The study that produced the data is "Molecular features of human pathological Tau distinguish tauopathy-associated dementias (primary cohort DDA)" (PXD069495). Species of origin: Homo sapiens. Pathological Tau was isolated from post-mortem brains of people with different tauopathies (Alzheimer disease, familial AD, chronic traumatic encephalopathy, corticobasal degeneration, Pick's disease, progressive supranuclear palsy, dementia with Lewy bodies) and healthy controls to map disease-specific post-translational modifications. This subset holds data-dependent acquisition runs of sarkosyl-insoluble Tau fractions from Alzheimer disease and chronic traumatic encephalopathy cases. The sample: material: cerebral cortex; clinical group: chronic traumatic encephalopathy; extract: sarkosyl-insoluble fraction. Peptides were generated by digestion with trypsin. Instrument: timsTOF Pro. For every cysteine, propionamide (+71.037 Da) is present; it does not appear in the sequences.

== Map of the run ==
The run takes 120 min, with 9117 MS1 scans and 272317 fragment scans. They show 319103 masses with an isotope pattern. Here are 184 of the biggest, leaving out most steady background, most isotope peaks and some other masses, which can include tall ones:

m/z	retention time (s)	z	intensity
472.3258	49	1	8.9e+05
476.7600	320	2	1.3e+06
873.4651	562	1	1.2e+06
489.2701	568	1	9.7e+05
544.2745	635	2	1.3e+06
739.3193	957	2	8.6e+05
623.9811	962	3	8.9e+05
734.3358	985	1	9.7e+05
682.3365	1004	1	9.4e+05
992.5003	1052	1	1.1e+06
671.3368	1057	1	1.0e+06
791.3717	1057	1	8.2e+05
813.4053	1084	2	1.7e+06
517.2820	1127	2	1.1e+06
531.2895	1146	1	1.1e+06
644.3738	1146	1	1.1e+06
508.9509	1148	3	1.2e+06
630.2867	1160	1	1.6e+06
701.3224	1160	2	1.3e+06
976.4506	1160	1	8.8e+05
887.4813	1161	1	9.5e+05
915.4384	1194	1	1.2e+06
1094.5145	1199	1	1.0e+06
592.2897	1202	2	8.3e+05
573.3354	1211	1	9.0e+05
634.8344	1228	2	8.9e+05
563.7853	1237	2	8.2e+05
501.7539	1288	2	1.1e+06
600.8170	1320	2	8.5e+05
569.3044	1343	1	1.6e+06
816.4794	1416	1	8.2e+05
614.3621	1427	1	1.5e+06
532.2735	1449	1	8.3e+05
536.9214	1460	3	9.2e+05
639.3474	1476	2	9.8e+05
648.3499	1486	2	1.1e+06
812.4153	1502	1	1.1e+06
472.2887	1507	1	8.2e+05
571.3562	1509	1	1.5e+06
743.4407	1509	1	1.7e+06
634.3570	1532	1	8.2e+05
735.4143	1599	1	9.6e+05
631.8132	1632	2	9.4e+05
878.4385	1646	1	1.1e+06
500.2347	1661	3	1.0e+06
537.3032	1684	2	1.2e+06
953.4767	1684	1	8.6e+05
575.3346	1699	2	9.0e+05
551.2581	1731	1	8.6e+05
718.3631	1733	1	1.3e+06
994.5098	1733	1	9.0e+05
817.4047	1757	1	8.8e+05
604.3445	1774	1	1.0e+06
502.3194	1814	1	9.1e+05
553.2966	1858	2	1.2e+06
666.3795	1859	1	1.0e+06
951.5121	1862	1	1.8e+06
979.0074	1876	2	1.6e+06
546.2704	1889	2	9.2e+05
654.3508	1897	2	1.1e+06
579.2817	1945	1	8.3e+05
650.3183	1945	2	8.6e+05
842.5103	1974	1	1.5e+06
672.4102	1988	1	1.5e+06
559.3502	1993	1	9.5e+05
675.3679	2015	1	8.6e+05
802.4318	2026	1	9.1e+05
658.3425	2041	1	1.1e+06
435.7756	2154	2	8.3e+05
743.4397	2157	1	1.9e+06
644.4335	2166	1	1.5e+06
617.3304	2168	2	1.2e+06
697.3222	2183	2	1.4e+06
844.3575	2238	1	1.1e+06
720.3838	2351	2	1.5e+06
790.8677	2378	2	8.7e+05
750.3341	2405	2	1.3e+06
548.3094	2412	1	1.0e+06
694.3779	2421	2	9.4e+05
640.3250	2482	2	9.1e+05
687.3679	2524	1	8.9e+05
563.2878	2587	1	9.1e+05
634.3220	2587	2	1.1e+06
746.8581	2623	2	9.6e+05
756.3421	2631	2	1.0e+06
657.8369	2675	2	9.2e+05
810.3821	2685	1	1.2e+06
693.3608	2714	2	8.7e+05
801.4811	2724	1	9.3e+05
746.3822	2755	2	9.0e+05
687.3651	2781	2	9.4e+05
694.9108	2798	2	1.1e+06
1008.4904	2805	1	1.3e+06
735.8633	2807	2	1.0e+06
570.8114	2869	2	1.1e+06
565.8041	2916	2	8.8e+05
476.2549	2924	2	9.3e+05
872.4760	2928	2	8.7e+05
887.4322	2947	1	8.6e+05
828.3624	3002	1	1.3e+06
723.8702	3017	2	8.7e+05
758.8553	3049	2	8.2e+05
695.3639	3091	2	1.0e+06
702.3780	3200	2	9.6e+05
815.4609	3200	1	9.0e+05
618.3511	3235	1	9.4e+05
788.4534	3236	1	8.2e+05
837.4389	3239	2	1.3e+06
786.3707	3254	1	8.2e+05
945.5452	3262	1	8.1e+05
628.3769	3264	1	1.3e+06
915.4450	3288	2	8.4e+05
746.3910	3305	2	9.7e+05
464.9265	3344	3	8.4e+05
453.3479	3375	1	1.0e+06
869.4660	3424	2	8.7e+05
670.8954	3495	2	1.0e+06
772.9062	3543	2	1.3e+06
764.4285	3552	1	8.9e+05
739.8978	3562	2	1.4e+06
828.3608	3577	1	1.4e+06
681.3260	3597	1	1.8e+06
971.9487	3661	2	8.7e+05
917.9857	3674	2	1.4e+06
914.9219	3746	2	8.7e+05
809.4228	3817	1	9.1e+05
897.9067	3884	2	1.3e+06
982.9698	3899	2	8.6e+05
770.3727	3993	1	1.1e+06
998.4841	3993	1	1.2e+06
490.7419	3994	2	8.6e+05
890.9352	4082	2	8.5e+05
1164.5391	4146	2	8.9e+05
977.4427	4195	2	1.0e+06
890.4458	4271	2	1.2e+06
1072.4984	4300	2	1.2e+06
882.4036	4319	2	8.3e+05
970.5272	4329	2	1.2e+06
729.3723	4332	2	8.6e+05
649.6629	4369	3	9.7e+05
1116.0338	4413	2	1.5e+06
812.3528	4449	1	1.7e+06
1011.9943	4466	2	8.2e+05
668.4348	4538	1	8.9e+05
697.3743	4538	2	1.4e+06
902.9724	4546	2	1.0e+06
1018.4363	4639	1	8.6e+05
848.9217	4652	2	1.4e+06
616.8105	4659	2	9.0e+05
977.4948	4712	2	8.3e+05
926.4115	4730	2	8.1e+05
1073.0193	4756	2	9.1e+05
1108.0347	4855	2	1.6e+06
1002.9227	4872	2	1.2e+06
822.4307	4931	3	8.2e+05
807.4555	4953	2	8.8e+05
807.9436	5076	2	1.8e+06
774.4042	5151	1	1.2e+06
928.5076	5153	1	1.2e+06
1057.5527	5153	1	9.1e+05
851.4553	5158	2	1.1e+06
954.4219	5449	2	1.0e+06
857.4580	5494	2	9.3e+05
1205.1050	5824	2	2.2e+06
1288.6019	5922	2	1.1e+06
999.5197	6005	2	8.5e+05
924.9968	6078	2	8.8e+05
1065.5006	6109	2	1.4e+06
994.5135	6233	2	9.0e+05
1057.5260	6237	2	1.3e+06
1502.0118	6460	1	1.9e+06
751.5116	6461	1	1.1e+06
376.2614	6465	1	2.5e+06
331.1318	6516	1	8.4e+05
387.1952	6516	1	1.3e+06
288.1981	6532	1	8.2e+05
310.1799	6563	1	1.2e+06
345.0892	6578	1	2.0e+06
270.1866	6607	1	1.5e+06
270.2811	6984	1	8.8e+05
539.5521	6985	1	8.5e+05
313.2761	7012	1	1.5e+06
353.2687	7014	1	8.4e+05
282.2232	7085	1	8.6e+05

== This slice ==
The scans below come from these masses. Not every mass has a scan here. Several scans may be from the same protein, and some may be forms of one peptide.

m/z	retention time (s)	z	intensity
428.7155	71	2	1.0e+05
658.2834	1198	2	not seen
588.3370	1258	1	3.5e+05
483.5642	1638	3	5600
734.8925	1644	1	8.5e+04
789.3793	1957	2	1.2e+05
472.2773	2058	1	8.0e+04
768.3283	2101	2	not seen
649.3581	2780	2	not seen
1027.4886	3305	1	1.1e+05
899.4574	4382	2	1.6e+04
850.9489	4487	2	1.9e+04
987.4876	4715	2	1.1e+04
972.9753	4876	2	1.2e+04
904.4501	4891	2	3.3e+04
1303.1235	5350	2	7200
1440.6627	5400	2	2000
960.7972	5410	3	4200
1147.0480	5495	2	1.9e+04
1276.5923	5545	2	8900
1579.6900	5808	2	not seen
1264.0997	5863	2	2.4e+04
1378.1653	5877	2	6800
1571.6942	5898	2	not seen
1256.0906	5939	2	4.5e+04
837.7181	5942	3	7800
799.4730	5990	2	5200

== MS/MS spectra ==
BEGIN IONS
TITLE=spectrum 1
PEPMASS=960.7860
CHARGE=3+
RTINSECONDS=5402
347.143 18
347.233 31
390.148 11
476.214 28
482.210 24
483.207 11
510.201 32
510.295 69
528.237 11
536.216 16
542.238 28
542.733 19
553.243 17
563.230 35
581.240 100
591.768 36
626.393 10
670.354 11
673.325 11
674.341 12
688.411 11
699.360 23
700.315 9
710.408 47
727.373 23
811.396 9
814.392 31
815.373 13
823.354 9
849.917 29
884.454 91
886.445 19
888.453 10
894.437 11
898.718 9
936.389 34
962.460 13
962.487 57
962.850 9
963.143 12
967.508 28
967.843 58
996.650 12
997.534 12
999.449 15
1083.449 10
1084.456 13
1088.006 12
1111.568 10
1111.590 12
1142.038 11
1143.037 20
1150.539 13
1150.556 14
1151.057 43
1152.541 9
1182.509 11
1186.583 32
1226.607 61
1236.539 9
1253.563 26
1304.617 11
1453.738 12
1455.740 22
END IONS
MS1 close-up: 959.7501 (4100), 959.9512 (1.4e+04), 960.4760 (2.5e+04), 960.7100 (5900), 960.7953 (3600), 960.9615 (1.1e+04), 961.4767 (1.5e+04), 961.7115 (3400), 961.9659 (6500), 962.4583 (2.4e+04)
Ion assignments:
ion	m/z
b3	347.143
y3	347.233
a4	482.210
b4	510.201
y4	510.295
a5	553.243
b5-H2O	563.230
b5	581.240
y11++	670.354
y6	710.408
y13++	727.373
y14++	814.392
y15++	849.917
y7	884.454
b9	936.389
y8	997.534
b10	1083.449
y9	1111.590
y21-NH3++	1142.038
y21++	1150.556
b11	1182.509
y10	1226.607
b12-NH3	1236.539
b12	1253.563
y13	1453.738
Match: TCAYAPSGNFVACGGLDNICSIYSLK (confidence 0.99)

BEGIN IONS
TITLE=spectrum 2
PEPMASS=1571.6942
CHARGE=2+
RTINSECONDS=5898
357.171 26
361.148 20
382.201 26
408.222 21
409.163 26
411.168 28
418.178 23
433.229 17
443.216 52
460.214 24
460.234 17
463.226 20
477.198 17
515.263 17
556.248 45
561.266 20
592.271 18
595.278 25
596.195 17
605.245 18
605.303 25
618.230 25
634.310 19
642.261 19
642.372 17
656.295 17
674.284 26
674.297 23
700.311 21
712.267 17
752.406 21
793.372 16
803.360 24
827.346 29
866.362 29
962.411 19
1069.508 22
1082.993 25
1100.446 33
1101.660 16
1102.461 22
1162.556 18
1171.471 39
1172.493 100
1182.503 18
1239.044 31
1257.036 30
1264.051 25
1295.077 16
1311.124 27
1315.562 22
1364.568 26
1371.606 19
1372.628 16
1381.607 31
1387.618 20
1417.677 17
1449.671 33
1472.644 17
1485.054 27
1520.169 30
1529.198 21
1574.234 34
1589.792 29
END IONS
Ion assignments:
ion	m/z
b3	361.148
y3	382.201
b4	460.214
y4	556.248
b6-H2O	674.297
b7	866.362
b9	1100.446
b10	1171.471
Match: SSWVMTCAYAPSGNFVACGGLDNICSIY (confidence 0.80)

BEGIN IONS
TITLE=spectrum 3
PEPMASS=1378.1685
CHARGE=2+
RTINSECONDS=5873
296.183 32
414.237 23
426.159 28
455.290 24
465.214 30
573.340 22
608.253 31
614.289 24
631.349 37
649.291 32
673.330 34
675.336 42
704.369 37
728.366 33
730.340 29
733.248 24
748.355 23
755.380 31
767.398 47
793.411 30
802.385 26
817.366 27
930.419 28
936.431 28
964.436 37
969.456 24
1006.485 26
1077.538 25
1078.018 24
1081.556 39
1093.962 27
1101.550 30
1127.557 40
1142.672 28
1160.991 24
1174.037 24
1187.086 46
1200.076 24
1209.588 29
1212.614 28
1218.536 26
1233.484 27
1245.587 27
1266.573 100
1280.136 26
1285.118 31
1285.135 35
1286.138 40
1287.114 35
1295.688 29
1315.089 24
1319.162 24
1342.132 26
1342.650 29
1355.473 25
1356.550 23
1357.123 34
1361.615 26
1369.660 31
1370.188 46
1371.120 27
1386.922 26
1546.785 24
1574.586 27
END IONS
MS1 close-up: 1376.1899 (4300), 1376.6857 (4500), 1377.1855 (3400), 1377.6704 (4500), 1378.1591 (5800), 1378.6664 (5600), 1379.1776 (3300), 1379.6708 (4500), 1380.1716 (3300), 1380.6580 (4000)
Ion assignments:
ion	m/z
b4-H2O	426.159
y7	767.398
b8	964.436
y23++	1342.132
Match: ADQELLMYSHDNIICGITSVAFSR selected as M+1 (confidence 0.25); else ADQELLMYSHDN(deam)IICGITSVAFSR (confidence 0.10); else SGLEEPGKDGDGQTLANGLGPGGDSNRR selected as M+1 (confidence 0.10)

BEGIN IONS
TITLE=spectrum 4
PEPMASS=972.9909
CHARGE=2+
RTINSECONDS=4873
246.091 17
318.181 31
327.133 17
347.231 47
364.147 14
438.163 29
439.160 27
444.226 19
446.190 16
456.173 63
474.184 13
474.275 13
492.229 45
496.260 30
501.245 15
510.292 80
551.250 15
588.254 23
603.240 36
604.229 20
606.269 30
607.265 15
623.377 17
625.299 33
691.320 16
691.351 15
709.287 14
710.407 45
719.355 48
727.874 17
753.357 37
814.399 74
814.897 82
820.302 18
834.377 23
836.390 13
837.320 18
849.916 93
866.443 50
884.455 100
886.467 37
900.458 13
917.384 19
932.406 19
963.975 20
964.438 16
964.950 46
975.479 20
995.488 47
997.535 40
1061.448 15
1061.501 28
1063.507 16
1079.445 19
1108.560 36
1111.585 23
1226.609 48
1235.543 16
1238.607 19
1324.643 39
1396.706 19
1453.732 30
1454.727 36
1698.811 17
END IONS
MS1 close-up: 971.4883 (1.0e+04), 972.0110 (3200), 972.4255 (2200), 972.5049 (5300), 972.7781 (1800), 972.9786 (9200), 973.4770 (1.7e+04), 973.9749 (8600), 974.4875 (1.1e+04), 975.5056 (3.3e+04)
Against scan 1, the neutral mass is about 935.37 Da lighter. Recurring here: scan 1's y6, y7, y8, y9, y10, y13, y14++ and y15++.
Ion assignments:
ion	m/z
AC internal	246.091
b3	318.181
y3	347.231
b4	492.229
y4	510.292
b6-H2O	588.254
b6	606.269
y5	623.377
y6	710.407
b7	719.355
y14++	814.399
y14++ iso1	814.897
b8	834.377
y15++	849.916
y7-H2O	866.443
y7	884.455
parent-H2O++	963.975
y8	997.535
b10	1061.501
y9	1111.585
y10	1226.609
b11	1235.543
y12	1396.706
y13	1453.732
y13 iso1	1454.727
y15	1698.811
Match: FVACGGLDNICSIYSLK (confidence 0.99)

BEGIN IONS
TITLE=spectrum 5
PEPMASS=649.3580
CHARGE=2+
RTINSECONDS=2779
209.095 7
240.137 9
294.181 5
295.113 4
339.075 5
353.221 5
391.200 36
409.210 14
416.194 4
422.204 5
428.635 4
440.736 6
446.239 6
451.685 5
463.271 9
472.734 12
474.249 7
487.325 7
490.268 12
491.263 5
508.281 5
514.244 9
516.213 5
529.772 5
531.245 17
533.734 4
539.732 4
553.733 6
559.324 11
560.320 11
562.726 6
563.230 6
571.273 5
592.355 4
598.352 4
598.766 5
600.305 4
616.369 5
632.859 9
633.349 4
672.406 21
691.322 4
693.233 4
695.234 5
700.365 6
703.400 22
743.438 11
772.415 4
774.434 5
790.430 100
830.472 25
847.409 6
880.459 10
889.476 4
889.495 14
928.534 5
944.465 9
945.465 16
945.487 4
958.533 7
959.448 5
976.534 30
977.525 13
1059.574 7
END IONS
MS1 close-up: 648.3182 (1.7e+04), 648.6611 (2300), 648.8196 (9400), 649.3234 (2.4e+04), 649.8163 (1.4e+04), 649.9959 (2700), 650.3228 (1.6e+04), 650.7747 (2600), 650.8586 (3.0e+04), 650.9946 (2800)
Ion assignments:
ion	m/z
b2	209.095
a3	294.181
b4-H2O	391.200
b4	409.210
y4	487.325
b5-H2O	490.268
b5	508.281
y5-H2O	598.352
y5	616.369
y6	703.400
y7-H2O	772.415
y7	790.430
y8	889.495
y9-H2O	958.533
y9	976.534
Match: (pyro)-EPISVSSEQVLK (confidence 0.75)

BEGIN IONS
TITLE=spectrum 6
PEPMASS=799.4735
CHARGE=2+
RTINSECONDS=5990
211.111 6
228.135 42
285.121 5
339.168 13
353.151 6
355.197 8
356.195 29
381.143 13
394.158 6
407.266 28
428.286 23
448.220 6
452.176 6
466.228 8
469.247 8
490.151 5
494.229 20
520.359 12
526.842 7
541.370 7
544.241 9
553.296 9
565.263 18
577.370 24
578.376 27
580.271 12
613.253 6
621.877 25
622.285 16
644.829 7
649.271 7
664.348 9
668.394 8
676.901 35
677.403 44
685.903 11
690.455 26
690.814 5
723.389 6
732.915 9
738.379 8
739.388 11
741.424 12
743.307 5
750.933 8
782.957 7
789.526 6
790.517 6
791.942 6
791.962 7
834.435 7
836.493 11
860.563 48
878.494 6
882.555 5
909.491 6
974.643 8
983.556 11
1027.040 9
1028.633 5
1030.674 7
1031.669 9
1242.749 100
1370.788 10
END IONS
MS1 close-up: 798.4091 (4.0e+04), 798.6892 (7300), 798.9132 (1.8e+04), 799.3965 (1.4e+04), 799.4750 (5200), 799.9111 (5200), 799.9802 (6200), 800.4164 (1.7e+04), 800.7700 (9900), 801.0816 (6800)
Ion assignments:
ion	m/z
b2-NH3	211.111
b2	228.135
b3-NH3	339.168
b3	356.195
y3	407.266
PDGLAV internal	553.296
y5	577.370
y12++	621.877
y13-H2O++	676.901
y13-NH3++	677.403
y13++	685.903
y6	690.455
b7	738.379
y14-NH3++	741.424
y7	789.526
y8	860.563
y10	1030.674
y12	1242.749
y13	1370.788
Match: VQQPDGLAVLGIFLK (confidence 0.99)

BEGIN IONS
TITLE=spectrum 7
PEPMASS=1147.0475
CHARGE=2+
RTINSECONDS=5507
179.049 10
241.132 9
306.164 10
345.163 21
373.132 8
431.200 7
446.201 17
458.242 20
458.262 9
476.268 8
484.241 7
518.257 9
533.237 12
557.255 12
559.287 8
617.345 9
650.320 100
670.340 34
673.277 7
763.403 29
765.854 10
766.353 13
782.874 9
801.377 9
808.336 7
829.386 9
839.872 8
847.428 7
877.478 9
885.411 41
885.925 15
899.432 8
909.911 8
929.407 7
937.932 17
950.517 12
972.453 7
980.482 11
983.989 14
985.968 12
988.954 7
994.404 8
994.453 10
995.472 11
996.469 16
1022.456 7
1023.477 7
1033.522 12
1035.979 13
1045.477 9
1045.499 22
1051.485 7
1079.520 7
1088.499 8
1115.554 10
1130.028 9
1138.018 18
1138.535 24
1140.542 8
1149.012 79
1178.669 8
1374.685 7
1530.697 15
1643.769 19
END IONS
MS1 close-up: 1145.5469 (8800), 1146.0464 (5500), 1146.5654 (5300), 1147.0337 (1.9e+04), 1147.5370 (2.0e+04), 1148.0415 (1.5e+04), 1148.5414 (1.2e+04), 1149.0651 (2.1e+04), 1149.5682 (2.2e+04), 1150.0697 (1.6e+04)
Ion assignments:
ion	m/z
y3	306.164
DQE internal	373.132
IICG internal	458.242
y5-H2O	458.262
y5	476.268
b5	557.255
y6	650.320
b6	670.340
y7	763.403
b13++	765.854
b13++ iso1	766.353
b7	801.377
b16-NH3++	929.407
b16++	937.932
b17-NH3++	985.968
b17++	994.453
a9	1023.477
b18-H2O++	1035.979
y18-NH3++	1045.499
b9	1051.485
b19-H2O++	1079.520
b19++	1088.499
parent-H2O++	1138.018
parent-NH3++	1138.535
b13	1530.697
b14	1643.769
Match: ADQELLMYSHDNIICGITSV (confidence 0.99)

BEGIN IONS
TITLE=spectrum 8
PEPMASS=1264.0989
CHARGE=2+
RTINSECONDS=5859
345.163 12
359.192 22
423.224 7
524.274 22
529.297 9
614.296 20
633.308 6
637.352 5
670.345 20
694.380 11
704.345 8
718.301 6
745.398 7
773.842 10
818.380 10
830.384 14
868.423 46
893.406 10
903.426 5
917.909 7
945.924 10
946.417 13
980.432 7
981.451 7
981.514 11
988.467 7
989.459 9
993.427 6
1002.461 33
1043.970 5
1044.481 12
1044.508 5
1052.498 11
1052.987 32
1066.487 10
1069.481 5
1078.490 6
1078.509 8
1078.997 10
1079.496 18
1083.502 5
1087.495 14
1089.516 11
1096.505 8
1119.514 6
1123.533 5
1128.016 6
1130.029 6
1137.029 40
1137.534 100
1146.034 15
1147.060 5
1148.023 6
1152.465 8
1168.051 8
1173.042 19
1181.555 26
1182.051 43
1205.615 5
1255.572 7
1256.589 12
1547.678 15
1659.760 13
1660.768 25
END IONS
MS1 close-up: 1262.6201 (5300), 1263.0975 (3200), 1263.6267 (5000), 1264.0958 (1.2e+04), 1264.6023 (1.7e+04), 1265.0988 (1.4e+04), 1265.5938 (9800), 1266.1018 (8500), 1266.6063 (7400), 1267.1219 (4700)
Ion assignments:
ion	m/z
GITS internal	359.192
y4	423.224
y5	524.274
y6	637.352
b6	670.345
y7	694.380
b13++	773.842
b14++	830.384
y8	868.423
b16++	945.924
b16++ iso1	946.417
b8	980.432
y9	981.514
b17++	1002.461
b18-H2O++	1043.970
b18-NH3++	1044.481
b18++	1052.987
b19-H2O++	1087.495
b19++	1096.505
b20-H2O++	1137.029
b20-NH3++	1137.534
b20++	1146.034
b21-NH3++	1173.042
b21++	1181.555
b21++ iso1	1182.051
parent-NH3++	1255.572
b14	1659.760
b14 iso1	1660.768
Match: ADQELLM(ox)YSHDNIICGITSVAF (confidence 0.98)

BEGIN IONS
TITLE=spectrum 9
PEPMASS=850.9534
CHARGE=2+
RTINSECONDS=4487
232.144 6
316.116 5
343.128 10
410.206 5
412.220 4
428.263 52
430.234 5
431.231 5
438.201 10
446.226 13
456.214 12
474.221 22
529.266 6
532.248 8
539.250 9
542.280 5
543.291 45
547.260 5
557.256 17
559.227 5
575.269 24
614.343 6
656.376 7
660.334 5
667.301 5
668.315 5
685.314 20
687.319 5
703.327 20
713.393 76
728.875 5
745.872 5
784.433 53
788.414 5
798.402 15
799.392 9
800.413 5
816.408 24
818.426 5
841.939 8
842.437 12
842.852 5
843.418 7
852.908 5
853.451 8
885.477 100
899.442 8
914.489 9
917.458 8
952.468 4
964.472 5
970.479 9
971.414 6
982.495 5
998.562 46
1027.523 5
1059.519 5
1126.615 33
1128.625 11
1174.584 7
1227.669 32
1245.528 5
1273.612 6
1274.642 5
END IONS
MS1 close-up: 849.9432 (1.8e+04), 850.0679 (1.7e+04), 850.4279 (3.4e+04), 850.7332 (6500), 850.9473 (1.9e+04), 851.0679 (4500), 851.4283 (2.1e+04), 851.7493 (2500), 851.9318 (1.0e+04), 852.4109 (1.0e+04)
Ion assignments:
ion	m/z
y2	232.144
b4-H2O	343.128
y4	428.263
a5	446.226
b5-H2O	456.214
b5	474.221
y5	543.291
b6-H2O	557.256
b6	575.269
y12++	614.343
y6	656.376
b7-H2O	685.314
b7	703.327
y7	713.393
y8	784.433
a8	788.414
b8-H2O	798.402
b8-NH3	799.392
b8	816.408
parent-H2O++	841.939
parent-NH3++	842.437
y9	885.477
b9-H2O	899.442
b9	917.458
b10-H2O	970.479
y10	998.562
b11-H2O	1027.523
y11	1126.615
y12	1227.669
b13	1273.612
Match: GDSTLTQITAGLDPVGR (confidence 0.99)

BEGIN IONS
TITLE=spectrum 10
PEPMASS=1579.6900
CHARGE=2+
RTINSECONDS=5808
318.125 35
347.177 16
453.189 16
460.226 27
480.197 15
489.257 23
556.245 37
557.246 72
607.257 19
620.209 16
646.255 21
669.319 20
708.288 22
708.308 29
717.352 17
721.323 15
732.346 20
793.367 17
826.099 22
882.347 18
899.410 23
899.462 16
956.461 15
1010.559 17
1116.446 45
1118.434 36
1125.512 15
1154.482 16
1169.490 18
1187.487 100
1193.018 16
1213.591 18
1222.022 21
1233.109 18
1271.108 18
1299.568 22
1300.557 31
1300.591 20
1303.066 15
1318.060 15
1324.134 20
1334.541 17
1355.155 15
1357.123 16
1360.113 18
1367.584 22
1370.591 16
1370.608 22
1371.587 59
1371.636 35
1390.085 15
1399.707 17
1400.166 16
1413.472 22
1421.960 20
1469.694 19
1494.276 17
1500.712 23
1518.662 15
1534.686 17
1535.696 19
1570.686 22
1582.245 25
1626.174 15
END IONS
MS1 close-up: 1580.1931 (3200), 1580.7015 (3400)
Ion assignments:
ion	m/z
b4	460.226
y4	556.245
b5	607.257
y5	669.319
b6	708.308
b7	882.347
b9	1116.446
y10	1125.512
b10-H2O	1169.490
b10	1187.487
y11	1299.568
y12	1370.608
b12	1371.587
y13	1469.694
parent-H2O++	1570.686
Match: SSWVM(ox)TCAYAPSGNFVACGGLDNICSIY (confidence 0.85)

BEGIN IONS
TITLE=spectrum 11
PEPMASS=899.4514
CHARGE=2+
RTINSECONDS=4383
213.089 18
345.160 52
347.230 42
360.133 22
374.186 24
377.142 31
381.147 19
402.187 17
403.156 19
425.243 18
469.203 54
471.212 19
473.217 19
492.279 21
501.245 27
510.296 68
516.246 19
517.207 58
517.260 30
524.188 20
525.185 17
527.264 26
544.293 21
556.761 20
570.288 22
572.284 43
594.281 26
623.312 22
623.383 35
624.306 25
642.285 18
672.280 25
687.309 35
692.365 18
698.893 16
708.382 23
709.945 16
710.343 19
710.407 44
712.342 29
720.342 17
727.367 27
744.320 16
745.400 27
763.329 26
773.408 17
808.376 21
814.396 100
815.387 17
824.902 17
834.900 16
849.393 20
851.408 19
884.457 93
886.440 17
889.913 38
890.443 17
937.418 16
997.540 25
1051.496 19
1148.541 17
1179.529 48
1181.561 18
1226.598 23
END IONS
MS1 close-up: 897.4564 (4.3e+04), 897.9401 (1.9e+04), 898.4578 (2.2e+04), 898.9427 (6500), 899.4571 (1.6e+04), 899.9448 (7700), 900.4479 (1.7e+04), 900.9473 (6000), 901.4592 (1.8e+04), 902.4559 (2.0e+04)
Compared with scan 4, the neutral mass is about 147.08 Da lighter. Recurring here: that scan's y3, y4, y5, y6, y7, y8, y10 and y14++. Moved by the same mass: that scan's b4 to 345.160 (b3 here), b7 to 572.284 (b6 here), b8 to 687.309 (b7 here).
Ion assignments:
ion	m/z
b3	345.160
y3	347.230
ACGG internal	360.133
a4	374.186
b4	402.187
y4-H2O	492.279
y4	510.296
DNIC internal	517.207
a6	544.293
b6	572.284
y5	623.383
b7	687.309
y6	710.407
y13++	727.367
y14++	814.396
y7	884.457
parent-H2O++	890.443
y8	997.540
y10	1226.598
Match: VACGGLDNICSIYSLK (confidence 0.99)

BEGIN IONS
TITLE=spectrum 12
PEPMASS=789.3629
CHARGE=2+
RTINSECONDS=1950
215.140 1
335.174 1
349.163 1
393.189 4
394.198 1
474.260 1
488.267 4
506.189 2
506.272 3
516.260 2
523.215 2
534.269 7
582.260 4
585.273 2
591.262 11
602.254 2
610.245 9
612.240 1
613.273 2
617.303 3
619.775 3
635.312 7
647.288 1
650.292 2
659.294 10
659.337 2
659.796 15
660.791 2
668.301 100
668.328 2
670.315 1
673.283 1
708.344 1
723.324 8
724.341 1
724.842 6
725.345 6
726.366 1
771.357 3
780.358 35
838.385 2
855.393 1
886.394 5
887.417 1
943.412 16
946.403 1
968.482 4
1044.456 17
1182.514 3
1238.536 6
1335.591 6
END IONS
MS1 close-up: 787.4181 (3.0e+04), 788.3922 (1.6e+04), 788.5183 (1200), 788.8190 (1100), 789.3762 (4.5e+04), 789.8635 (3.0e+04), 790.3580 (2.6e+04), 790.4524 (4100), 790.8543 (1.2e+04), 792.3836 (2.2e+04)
Ion assignments:
ion	m/z
a2	215.140
y2	349.163
PGHT internal	393.189
y3-NH3	506.189
a5	506.272
b5-H2O	516.260
y3	523.215
b5	534.269
y9-H2O++	582.260
y9++	591.262
y4	610.245
PGHTGY internal	613.273
b6-H2O	617.303
y10++	619.775
b6	635.312
y11-H2O++	659.294
y11-NH3++	659.796
y11++	668.301
y5	723.324
y12++	724.842
y12++ iso1	725.345
parent-H2O++	780.358
b8	855.393
y6	886.394
y7	943.412
b9	968.482
y8	1044.456
y10	1238.536
y11	1335.591
Match: ELPGHTGYLSCCR (confidence 0.99)

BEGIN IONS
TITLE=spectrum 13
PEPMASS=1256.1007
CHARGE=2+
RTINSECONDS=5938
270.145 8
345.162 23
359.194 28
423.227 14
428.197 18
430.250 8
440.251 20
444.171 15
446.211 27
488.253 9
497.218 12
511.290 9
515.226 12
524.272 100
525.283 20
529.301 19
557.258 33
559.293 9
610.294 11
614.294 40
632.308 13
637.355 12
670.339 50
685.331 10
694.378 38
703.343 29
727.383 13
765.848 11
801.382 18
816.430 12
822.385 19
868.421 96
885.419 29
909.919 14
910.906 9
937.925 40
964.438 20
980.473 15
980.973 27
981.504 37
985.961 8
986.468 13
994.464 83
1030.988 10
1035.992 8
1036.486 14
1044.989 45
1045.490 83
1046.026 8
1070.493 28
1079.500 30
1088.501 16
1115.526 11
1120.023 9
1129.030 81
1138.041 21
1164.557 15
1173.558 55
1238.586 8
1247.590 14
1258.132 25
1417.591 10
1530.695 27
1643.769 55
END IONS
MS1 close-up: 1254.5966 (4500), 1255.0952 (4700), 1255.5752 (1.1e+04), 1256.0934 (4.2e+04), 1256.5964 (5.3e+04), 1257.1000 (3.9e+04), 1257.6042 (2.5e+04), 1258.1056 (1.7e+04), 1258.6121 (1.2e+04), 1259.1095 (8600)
Relative to scan 8, this peptide measures about 16.00 Da lighter. The peaks in common include scan 8's b6, y4, y5, y6, y7, y8 and y9. Moved by the same mass, divided by the ion's charge: scan 8's b8 to 964.438, b13++ to 765.848, b14 to 1643.769, b14++ to 822.385, b16++ to 937.925.
Ion assignments:
ion	m/z
GITS internal	359.194
y4	423.227
b4	444.171
y5	524.272
b5	557.258
y6	637.355
b6	670.339
y7	694.378
b13++	765.848
b7	801.382
b14++	822.385
y8	868.421
b16++	937.925
b8	964.438
y9	981.504
b17-NH3++	985.961
b17-NH3++ iso1	986.468
b17++	994.464
b18-H2O++	1035.992
b18-NH3++	1036.486
b18++	1044.989
b18++ iso1	1045.490
b19-H2O++	1079.500
b19++	1088.501
b20-H2O++	1129.030
b20++	1138.041
b21-H2O++	1164.557
b21++	1173.558
parent-NH3++	1247.590
b12	1417.591
b13	1530.695
b14	1643.769
Match: ADQELLMYSHDNIICGITSVAF (confidence 0.99)

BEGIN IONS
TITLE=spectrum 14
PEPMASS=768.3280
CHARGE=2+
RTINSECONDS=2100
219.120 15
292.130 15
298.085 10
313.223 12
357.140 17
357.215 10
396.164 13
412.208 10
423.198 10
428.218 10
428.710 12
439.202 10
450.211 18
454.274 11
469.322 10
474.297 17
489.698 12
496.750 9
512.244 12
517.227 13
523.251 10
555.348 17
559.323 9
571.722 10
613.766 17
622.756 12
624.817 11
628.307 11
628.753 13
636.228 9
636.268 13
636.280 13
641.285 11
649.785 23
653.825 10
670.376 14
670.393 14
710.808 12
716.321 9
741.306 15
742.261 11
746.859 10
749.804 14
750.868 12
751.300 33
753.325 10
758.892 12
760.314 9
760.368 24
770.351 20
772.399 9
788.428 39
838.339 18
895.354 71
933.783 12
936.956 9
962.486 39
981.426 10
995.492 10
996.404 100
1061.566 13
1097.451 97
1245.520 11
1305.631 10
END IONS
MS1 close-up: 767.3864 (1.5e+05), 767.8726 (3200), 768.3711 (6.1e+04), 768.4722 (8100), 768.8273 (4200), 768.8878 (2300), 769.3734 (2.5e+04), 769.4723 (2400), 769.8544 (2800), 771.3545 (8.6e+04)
Ion assignments:
ion	m/z
b3	292.130
b4	439.202
y3	450.211
y9-H2O++	489.698
y11-H2O++	613.766
y11++	622.756
y5	636.280
b6	641.285
y6	751.300
y7	838.339
y8	895.354
y9	996.404
y10	1097.451
Match: GYAFTTGSDDATCR (confidence 0.99)

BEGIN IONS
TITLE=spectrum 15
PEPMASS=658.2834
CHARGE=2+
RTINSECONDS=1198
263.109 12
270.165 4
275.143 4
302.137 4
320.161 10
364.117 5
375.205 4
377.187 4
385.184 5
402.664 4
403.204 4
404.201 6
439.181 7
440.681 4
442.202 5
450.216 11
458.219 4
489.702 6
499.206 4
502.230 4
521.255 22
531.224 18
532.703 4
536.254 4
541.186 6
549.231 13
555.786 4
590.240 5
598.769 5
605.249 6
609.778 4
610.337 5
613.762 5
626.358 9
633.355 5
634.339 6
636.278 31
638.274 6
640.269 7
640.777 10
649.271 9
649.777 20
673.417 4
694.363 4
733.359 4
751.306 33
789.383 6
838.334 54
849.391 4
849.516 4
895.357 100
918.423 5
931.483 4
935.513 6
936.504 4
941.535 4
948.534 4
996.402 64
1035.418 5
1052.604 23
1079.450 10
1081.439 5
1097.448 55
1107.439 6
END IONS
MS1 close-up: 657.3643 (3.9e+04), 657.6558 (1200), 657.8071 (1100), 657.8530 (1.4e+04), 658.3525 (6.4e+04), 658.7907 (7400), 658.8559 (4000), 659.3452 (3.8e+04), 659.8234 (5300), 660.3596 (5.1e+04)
Compared with scan 14, this peptide measures about 220.09 Da lighter. Recurring here: that scan's y3, y5, y6, y7, y8, y9 and y10.
Ion assignments:
ion	m/z
b3	320.161
b4-H2O	403.204
y8-H2O++	439.181
y3	450.216
y9-H2O++	489.702
y4	521.255
y10++	549.231
y11-H2O++	613.762
y5	636.278
parent-H2O++	649.271
parent-NH3++	649.777
y6	751.306
y7	838.334
y8	895.357
y9	996.402
y10-H2O	1079.450
y10	1097.448
Match: AFTTGSDDATCR (confidence 0.99)

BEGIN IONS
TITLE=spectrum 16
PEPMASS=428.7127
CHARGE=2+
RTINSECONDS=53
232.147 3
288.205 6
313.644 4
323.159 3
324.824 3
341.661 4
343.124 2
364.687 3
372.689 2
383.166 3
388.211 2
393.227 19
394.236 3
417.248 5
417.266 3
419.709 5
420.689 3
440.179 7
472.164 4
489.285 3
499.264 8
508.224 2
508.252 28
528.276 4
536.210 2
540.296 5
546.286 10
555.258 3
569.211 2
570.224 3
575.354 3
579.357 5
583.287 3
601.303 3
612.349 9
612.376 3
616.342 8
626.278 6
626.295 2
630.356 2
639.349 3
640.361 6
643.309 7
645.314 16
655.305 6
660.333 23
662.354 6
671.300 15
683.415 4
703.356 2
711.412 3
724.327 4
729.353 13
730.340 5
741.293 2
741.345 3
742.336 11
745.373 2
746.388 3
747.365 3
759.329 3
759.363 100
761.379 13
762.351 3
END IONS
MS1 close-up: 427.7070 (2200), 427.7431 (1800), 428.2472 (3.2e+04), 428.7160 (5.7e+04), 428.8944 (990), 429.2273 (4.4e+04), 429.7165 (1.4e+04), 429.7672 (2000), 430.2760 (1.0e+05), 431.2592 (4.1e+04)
Ion assignments: -
Match: no reliable match

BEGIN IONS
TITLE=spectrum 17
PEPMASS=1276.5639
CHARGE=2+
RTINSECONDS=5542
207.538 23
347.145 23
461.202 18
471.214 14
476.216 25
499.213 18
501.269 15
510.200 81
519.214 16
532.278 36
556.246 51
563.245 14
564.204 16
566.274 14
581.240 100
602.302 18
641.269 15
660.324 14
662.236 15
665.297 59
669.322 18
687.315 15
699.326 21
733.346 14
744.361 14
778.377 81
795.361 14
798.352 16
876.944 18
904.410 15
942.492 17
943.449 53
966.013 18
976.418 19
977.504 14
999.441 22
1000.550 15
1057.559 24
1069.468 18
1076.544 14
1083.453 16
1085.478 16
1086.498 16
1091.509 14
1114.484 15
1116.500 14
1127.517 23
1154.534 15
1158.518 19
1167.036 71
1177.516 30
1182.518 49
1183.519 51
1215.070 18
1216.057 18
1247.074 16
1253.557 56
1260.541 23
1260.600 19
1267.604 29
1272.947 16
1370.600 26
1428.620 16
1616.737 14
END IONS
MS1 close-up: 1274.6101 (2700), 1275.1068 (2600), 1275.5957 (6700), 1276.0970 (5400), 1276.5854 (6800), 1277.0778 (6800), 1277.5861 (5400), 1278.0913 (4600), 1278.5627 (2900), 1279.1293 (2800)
Compared with scan 1, the neutral mass is about 328.22 Da lighter. Shared peaks include scan 1's b4, b5, b10, b11 and b12. Shifted by that mass: scan 1's y8 to 669.322 (y5 here).
Ion assignments:
ion	m/z
b4	510.200
y4	556.246
b5	581.240
y5	669.322
b10	1083.453
b11	1182.518
b11 iso1	1183.519
b12	1253.557
y12	1370.600
y14	1616.737
Match: TCAYAPSGNFVACGGLDNICSIY (confidence 0.90)

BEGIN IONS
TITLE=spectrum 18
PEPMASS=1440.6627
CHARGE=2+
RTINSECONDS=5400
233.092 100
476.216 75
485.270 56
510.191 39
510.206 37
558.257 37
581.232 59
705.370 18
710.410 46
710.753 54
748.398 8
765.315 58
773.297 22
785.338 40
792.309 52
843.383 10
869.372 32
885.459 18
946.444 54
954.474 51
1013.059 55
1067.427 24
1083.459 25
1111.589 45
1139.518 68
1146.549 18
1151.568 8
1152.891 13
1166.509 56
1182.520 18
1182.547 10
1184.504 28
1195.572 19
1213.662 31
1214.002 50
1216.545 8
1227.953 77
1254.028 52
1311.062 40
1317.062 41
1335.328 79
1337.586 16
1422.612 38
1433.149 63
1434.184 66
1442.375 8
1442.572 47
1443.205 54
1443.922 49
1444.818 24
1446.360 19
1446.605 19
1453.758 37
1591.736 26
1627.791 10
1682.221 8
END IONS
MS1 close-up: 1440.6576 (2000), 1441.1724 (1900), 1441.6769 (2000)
Same neutral mass as scan 1, at another charge and at about the same time. Recurring here: scan 1's b4, b5, b10, b11, y6, y9 and y13.
Ion assignments:
ion	m/z
b4	510.206
b5	581.232
y6	710.410
b7	765.315
b10	1083.459
y9	1111.589
b11	1182.520
y13	1453.758
y14	1627.791
Match: TCAYAPSGNFVACGGLDNICSIYSLK (confidence 0.90)

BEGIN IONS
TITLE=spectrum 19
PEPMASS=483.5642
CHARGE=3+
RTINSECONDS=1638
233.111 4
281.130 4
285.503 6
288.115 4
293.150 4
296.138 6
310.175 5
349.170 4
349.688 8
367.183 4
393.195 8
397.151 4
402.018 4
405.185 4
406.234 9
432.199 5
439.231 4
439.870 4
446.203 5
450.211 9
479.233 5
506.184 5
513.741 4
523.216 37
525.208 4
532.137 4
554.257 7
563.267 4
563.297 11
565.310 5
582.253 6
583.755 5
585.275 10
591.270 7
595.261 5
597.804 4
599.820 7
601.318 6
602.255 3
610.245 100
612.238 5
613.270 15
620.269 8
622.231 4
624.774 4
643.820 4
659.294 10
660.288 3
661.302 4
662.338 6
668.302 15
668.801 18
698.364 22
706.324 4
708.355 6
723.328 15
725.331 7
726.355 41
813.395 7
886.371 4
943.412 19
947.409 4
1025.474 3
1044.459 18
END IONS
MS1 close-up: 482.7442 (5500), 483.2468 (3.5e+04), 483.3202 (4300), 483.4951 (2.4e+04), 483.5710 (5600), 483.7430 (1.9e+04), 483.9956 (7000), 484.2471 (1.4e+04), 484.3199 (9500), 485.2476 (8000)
Relative to scan 12, the neutral mass is about 129.04 Da lighter. Shared peaks include scan 12's y2, y3, y4, y5, y7, y8, y9++ and y11++. Shifted by that mass: that scan's b8 to 726.355 (b7 here).
Ion assignments:
ion	m/z
GHT internal	296.138
y2	349.170
PGHTG internal	450.211
y3-NH3	506.184
y3	523.216
b6	563.297
y9-H2O++	582.253
y9++	591.270
y4	610.245
PGHTGY internal	613.270
y11-H2O++	659.294
y11++	668.302
y11++ iso1	668.801
a7	698.364
b7-H2O	708.355
y5	723.328
b7	726.355
y7	943.412
y8	1044.459
Match: LPGHTGYLSCCR (confidence 0.99)

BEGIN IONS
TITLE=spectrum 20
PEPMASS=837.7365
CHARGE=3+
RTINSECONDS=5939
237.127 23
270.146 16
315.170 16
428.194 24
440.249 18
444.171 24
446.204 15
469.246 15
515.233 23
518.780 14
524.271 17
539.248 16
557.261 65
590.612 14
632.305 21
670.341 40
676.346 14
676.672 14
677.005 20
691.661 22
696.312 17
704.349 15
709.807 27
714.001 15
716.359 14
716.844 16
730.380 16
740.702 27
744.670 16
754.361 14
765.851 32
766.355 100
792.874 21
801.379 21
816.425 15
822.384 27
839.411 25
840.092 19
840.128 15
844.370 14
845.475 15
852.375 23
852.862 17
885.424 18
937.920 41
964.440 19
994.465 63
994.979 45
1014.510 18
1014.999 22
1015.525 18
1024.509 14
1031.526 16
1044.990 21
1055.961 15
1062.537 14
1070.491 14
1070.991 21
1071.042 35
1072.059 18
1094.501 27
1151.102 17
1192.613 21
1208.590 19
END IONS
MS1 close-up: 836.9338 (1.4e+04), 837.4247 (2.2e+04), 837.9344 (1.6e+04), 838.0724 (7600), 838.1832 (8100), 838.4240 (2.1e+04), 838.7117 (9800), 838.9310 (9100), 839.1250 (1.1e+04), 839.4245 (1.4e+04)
Same neutral mass as scan 13, in a different charge state and at about the same time. Recurring here: that scan's b7, b8, b13++, b14++, b16++, b17++, b18++ and y5.
Ion assignments:
ion	m/z
y2	237.127
b4	444.171
CGIT internal	446.204
y5	524.271
b5-H2O	539.248
b5	557.261
b6	670.341
b13++	765.851
b7	801.379
b14++	822.384
b16++	937.920
b8	964.440
b17++	994.465
b18++	1044.990
Match: ADQELLMYSHDNIICGITSVAF (confidence 0.99)

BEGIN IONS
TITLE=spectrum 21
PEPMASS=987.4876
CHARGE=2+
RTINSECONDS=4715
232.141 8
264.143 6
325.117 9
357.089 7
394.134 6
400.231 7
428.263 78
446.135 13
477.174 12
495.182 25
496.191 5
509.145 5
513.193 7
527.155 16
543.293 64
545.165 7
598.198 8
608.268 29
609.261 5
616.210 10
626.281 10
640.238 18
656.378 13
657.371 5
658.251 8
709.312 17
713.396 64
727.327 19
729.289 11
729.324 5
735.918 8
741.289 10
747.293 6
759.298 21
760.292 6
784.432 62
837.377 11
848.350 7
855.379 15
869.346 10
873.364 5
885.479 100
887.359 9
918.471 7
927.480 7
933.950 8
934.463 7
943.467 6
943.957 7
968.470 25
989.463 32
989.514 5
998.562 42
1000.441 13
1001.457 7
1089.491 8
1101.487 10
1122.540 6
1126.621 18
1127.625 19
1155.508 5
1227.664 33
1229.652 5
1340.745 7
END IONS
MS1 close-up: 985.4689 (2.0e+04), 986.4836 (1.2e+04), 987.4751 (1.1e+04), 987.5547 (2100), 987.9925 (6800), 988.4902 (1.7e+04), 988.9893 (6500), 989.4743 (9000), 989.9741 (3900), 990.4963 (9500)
Relative to scan 9, this peptide measures about 273.07 Da heavier. The peaks in common include that scan's y5, y6, y7, y8, y9, y10, y11 and y12. Moved by the same mass: that scan's b5 to 747.293 (b7 here), b6 to 848.350 (b8 here), b8 to 1089.491 (b10 here).
Ion assignments:
ion	m/z
y2	232.141
y4	428.263
b4	446.135
y5	543.293
b6-H2O	616.210
y6	656.378
y7	713.396
b7-H2O	729.289
b7	747.293
y8	784.432
b8	848.350
y9	885.479
y10	998.562
b10	1089.491
y11	1126.621
y11 iso1	1127.625
y12	1227.664
y13	1340.745
Match: (fo)-ACGDSTLTQITAGLDPVGR (confidence 0.85)

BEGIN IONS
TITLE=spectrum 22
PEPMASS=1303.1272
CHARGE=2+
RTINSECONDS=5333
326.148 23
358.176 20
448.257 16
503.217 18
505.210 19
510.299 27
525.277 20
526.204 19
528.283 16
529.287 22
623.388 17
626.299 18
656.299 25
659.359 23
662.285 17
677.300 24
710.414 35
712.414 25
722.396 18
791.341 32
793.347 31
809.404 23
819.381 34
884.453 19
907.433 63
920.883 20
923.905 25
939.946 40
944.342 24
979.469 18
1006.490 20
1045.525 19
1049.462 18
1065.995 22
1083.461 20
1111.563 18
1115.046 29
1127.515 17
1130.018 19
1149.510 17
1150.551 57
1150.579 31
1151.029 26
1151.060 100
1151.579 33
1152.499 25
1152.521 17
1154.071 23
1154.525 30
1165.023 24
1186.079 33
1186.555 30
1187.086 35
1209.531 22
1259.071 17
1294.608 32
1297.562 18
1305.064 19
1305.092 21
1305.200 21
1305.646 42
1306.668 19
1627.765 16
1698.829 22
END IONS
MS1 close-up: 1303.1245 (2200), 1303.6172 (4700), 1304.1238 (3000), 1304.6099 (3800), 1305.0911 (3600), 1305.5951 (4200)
Against scan 18, this peptide measures about 275.07 Da lighter. Recurring here: scan 18's y6 and y14. Shifted by that mass: scan 18's b11 to 907.433 (b9 here).
Ion assignments:
ion	m/z
y4	510.299
y5	623.388
y6	710.414
b8-NH3	791.341
y7	884.453
b9	907.433
y9	1111.563
y21++	1150.551
y21++ iso1	1151.060
b11	1152.521
y22++	1186.079
b12	1209.531
y23-NH3++	1259.071
parent-NH3++	1294.608
y14	1627.765
y15	1698.829
Match: AYAPSGNFVACGGLDNICSIYSLK (confidence 0.90)

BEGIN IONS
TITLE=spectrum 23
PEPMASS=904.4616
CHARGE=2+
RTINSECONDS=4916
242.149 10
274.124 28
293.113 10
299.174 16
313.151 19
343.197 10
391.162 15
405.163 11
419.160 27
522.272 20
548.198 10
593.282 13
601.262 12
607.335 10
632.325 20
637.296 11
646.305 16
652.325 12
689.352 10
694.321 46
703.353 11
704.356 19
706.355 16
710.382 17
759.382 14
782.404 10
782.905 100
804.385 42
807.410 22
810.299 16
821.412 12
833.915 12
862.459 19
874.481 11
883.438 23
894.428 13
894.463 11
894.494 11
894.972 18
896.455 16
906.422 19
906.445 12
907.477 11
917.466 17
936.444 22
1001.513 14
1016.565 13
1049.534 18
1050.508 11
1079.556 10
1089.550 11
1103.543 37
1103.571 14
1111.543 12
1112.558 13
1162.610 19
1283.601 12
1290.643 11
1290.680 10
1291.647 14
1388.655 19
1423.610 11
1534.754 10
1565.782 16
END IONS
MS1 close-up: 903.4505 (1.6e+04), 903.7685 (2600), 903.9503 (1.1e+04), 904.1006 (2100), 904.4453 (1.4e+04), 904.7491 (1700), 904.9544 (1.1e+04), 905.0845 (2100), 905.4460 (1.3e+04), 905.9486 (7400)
Ion assignments:
ion	m/z
b4	343.197
y4	522.272
y5	637.296
b7	646.305
y6	694.321
b8	759.382
y7	807.410
y8	936.444
b10	1001.513
y9	1049.534
y10	1162.610
y11	1291.647
y14-H2O	1534.754
Match: AALSSSELLELGDSLM(ox)R (confidence 0.99)
Looks chimeric with: VQAMYIWIDGTGEGLR [z=2] - y7 689.352, b6 706.355, y8 804.385, y9 917.466, y10 1103.543

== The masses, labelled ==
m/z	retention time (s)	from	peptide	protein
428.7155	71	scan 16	unassigned	-
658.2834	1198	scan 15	AFTTGSDDATCR	GNB2
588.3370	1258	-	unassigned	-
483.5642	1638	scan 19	LPGHTGYLSCCR	GNB2 (or a close relative)
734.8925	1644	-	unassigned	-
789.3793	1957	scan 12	ELPGHTGYLSCCR	GNB2 (or a close relative)
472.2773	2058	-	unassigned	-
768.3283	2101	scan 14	GYAFTTGSDDATCR	GNB2
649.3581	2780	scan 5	(pyro)-EPISVSSEQVLK (uncertain)	CA2, if the peptide is right
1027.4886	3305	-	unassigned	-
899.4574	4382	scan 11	VACGGLDNICSIYSLK	GNB2
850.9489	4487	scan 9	GDSTLTQITAGLDPVGR	GNB2
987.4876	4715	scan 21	(fo)-ACGDSTLTQITAGLDPVGR	GNB2
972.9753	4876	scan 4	FVACGGLDNICSIYSLK	GNB2
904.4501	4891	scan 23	AALSSSELLELGDSLM(ox)R	ANKIB1
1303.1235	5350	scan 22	AYAPSGNFVACGGLDNICSIYSLK	GNB2
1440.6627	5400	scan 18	TCAYAPSGNFVACGGLDNICSIYSLK	GNB2
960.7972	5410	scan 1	TCAYAPSGNFVACGGLDNICSIYSLK	GNB2
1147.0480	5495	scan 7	ADQELLMYSHDNIICGITSV	GNB2
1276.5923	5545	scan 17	TCAYAPSGNFVACGGLDNICSIY	GNB2
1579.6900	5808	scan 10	SSWVM(ox)TCAYAPSGNFVACGGLDNICSIY	GNB2
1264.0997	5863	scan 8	ADQELLM(ox)YSHDNIICGITSVAF	GNB2
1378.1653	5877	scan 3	ADQELLMYSHDNIICGITSVAFSR selected as M+1 (only a guess)	GNB2, if the peptide is right
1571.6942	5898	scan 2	SSWVMTCAYAPSGNFVACGGLDNICSIY (uncertain)	GNB2, if the peptide is right
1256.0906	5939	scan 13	ADQELLMYSHDNIICGITSVAF	GNB2
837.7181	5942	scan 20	ADQELLMYSHDNIICGITSVAF	GNB2
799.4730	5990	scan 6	VQQPDGLAVLGIFLK	CA2

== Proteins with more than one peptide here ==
- Scans 1, 4, 7, 8, 9, 10, 11, 12, 13, 14, 15, 17, 18, 19, 20, 21 and 22: 14 peptides of Guanine nucleotide-binding protein G(I)/G(S)/G(T) subunit beta-2 (GNB2, P62879). These scans cover residues 24-42, 97-127, 138-150, 238-251 and 257-278 of its 340 residues. 2 of the peptides could also come from a close relative. Scans 2 and 3 may belong here too.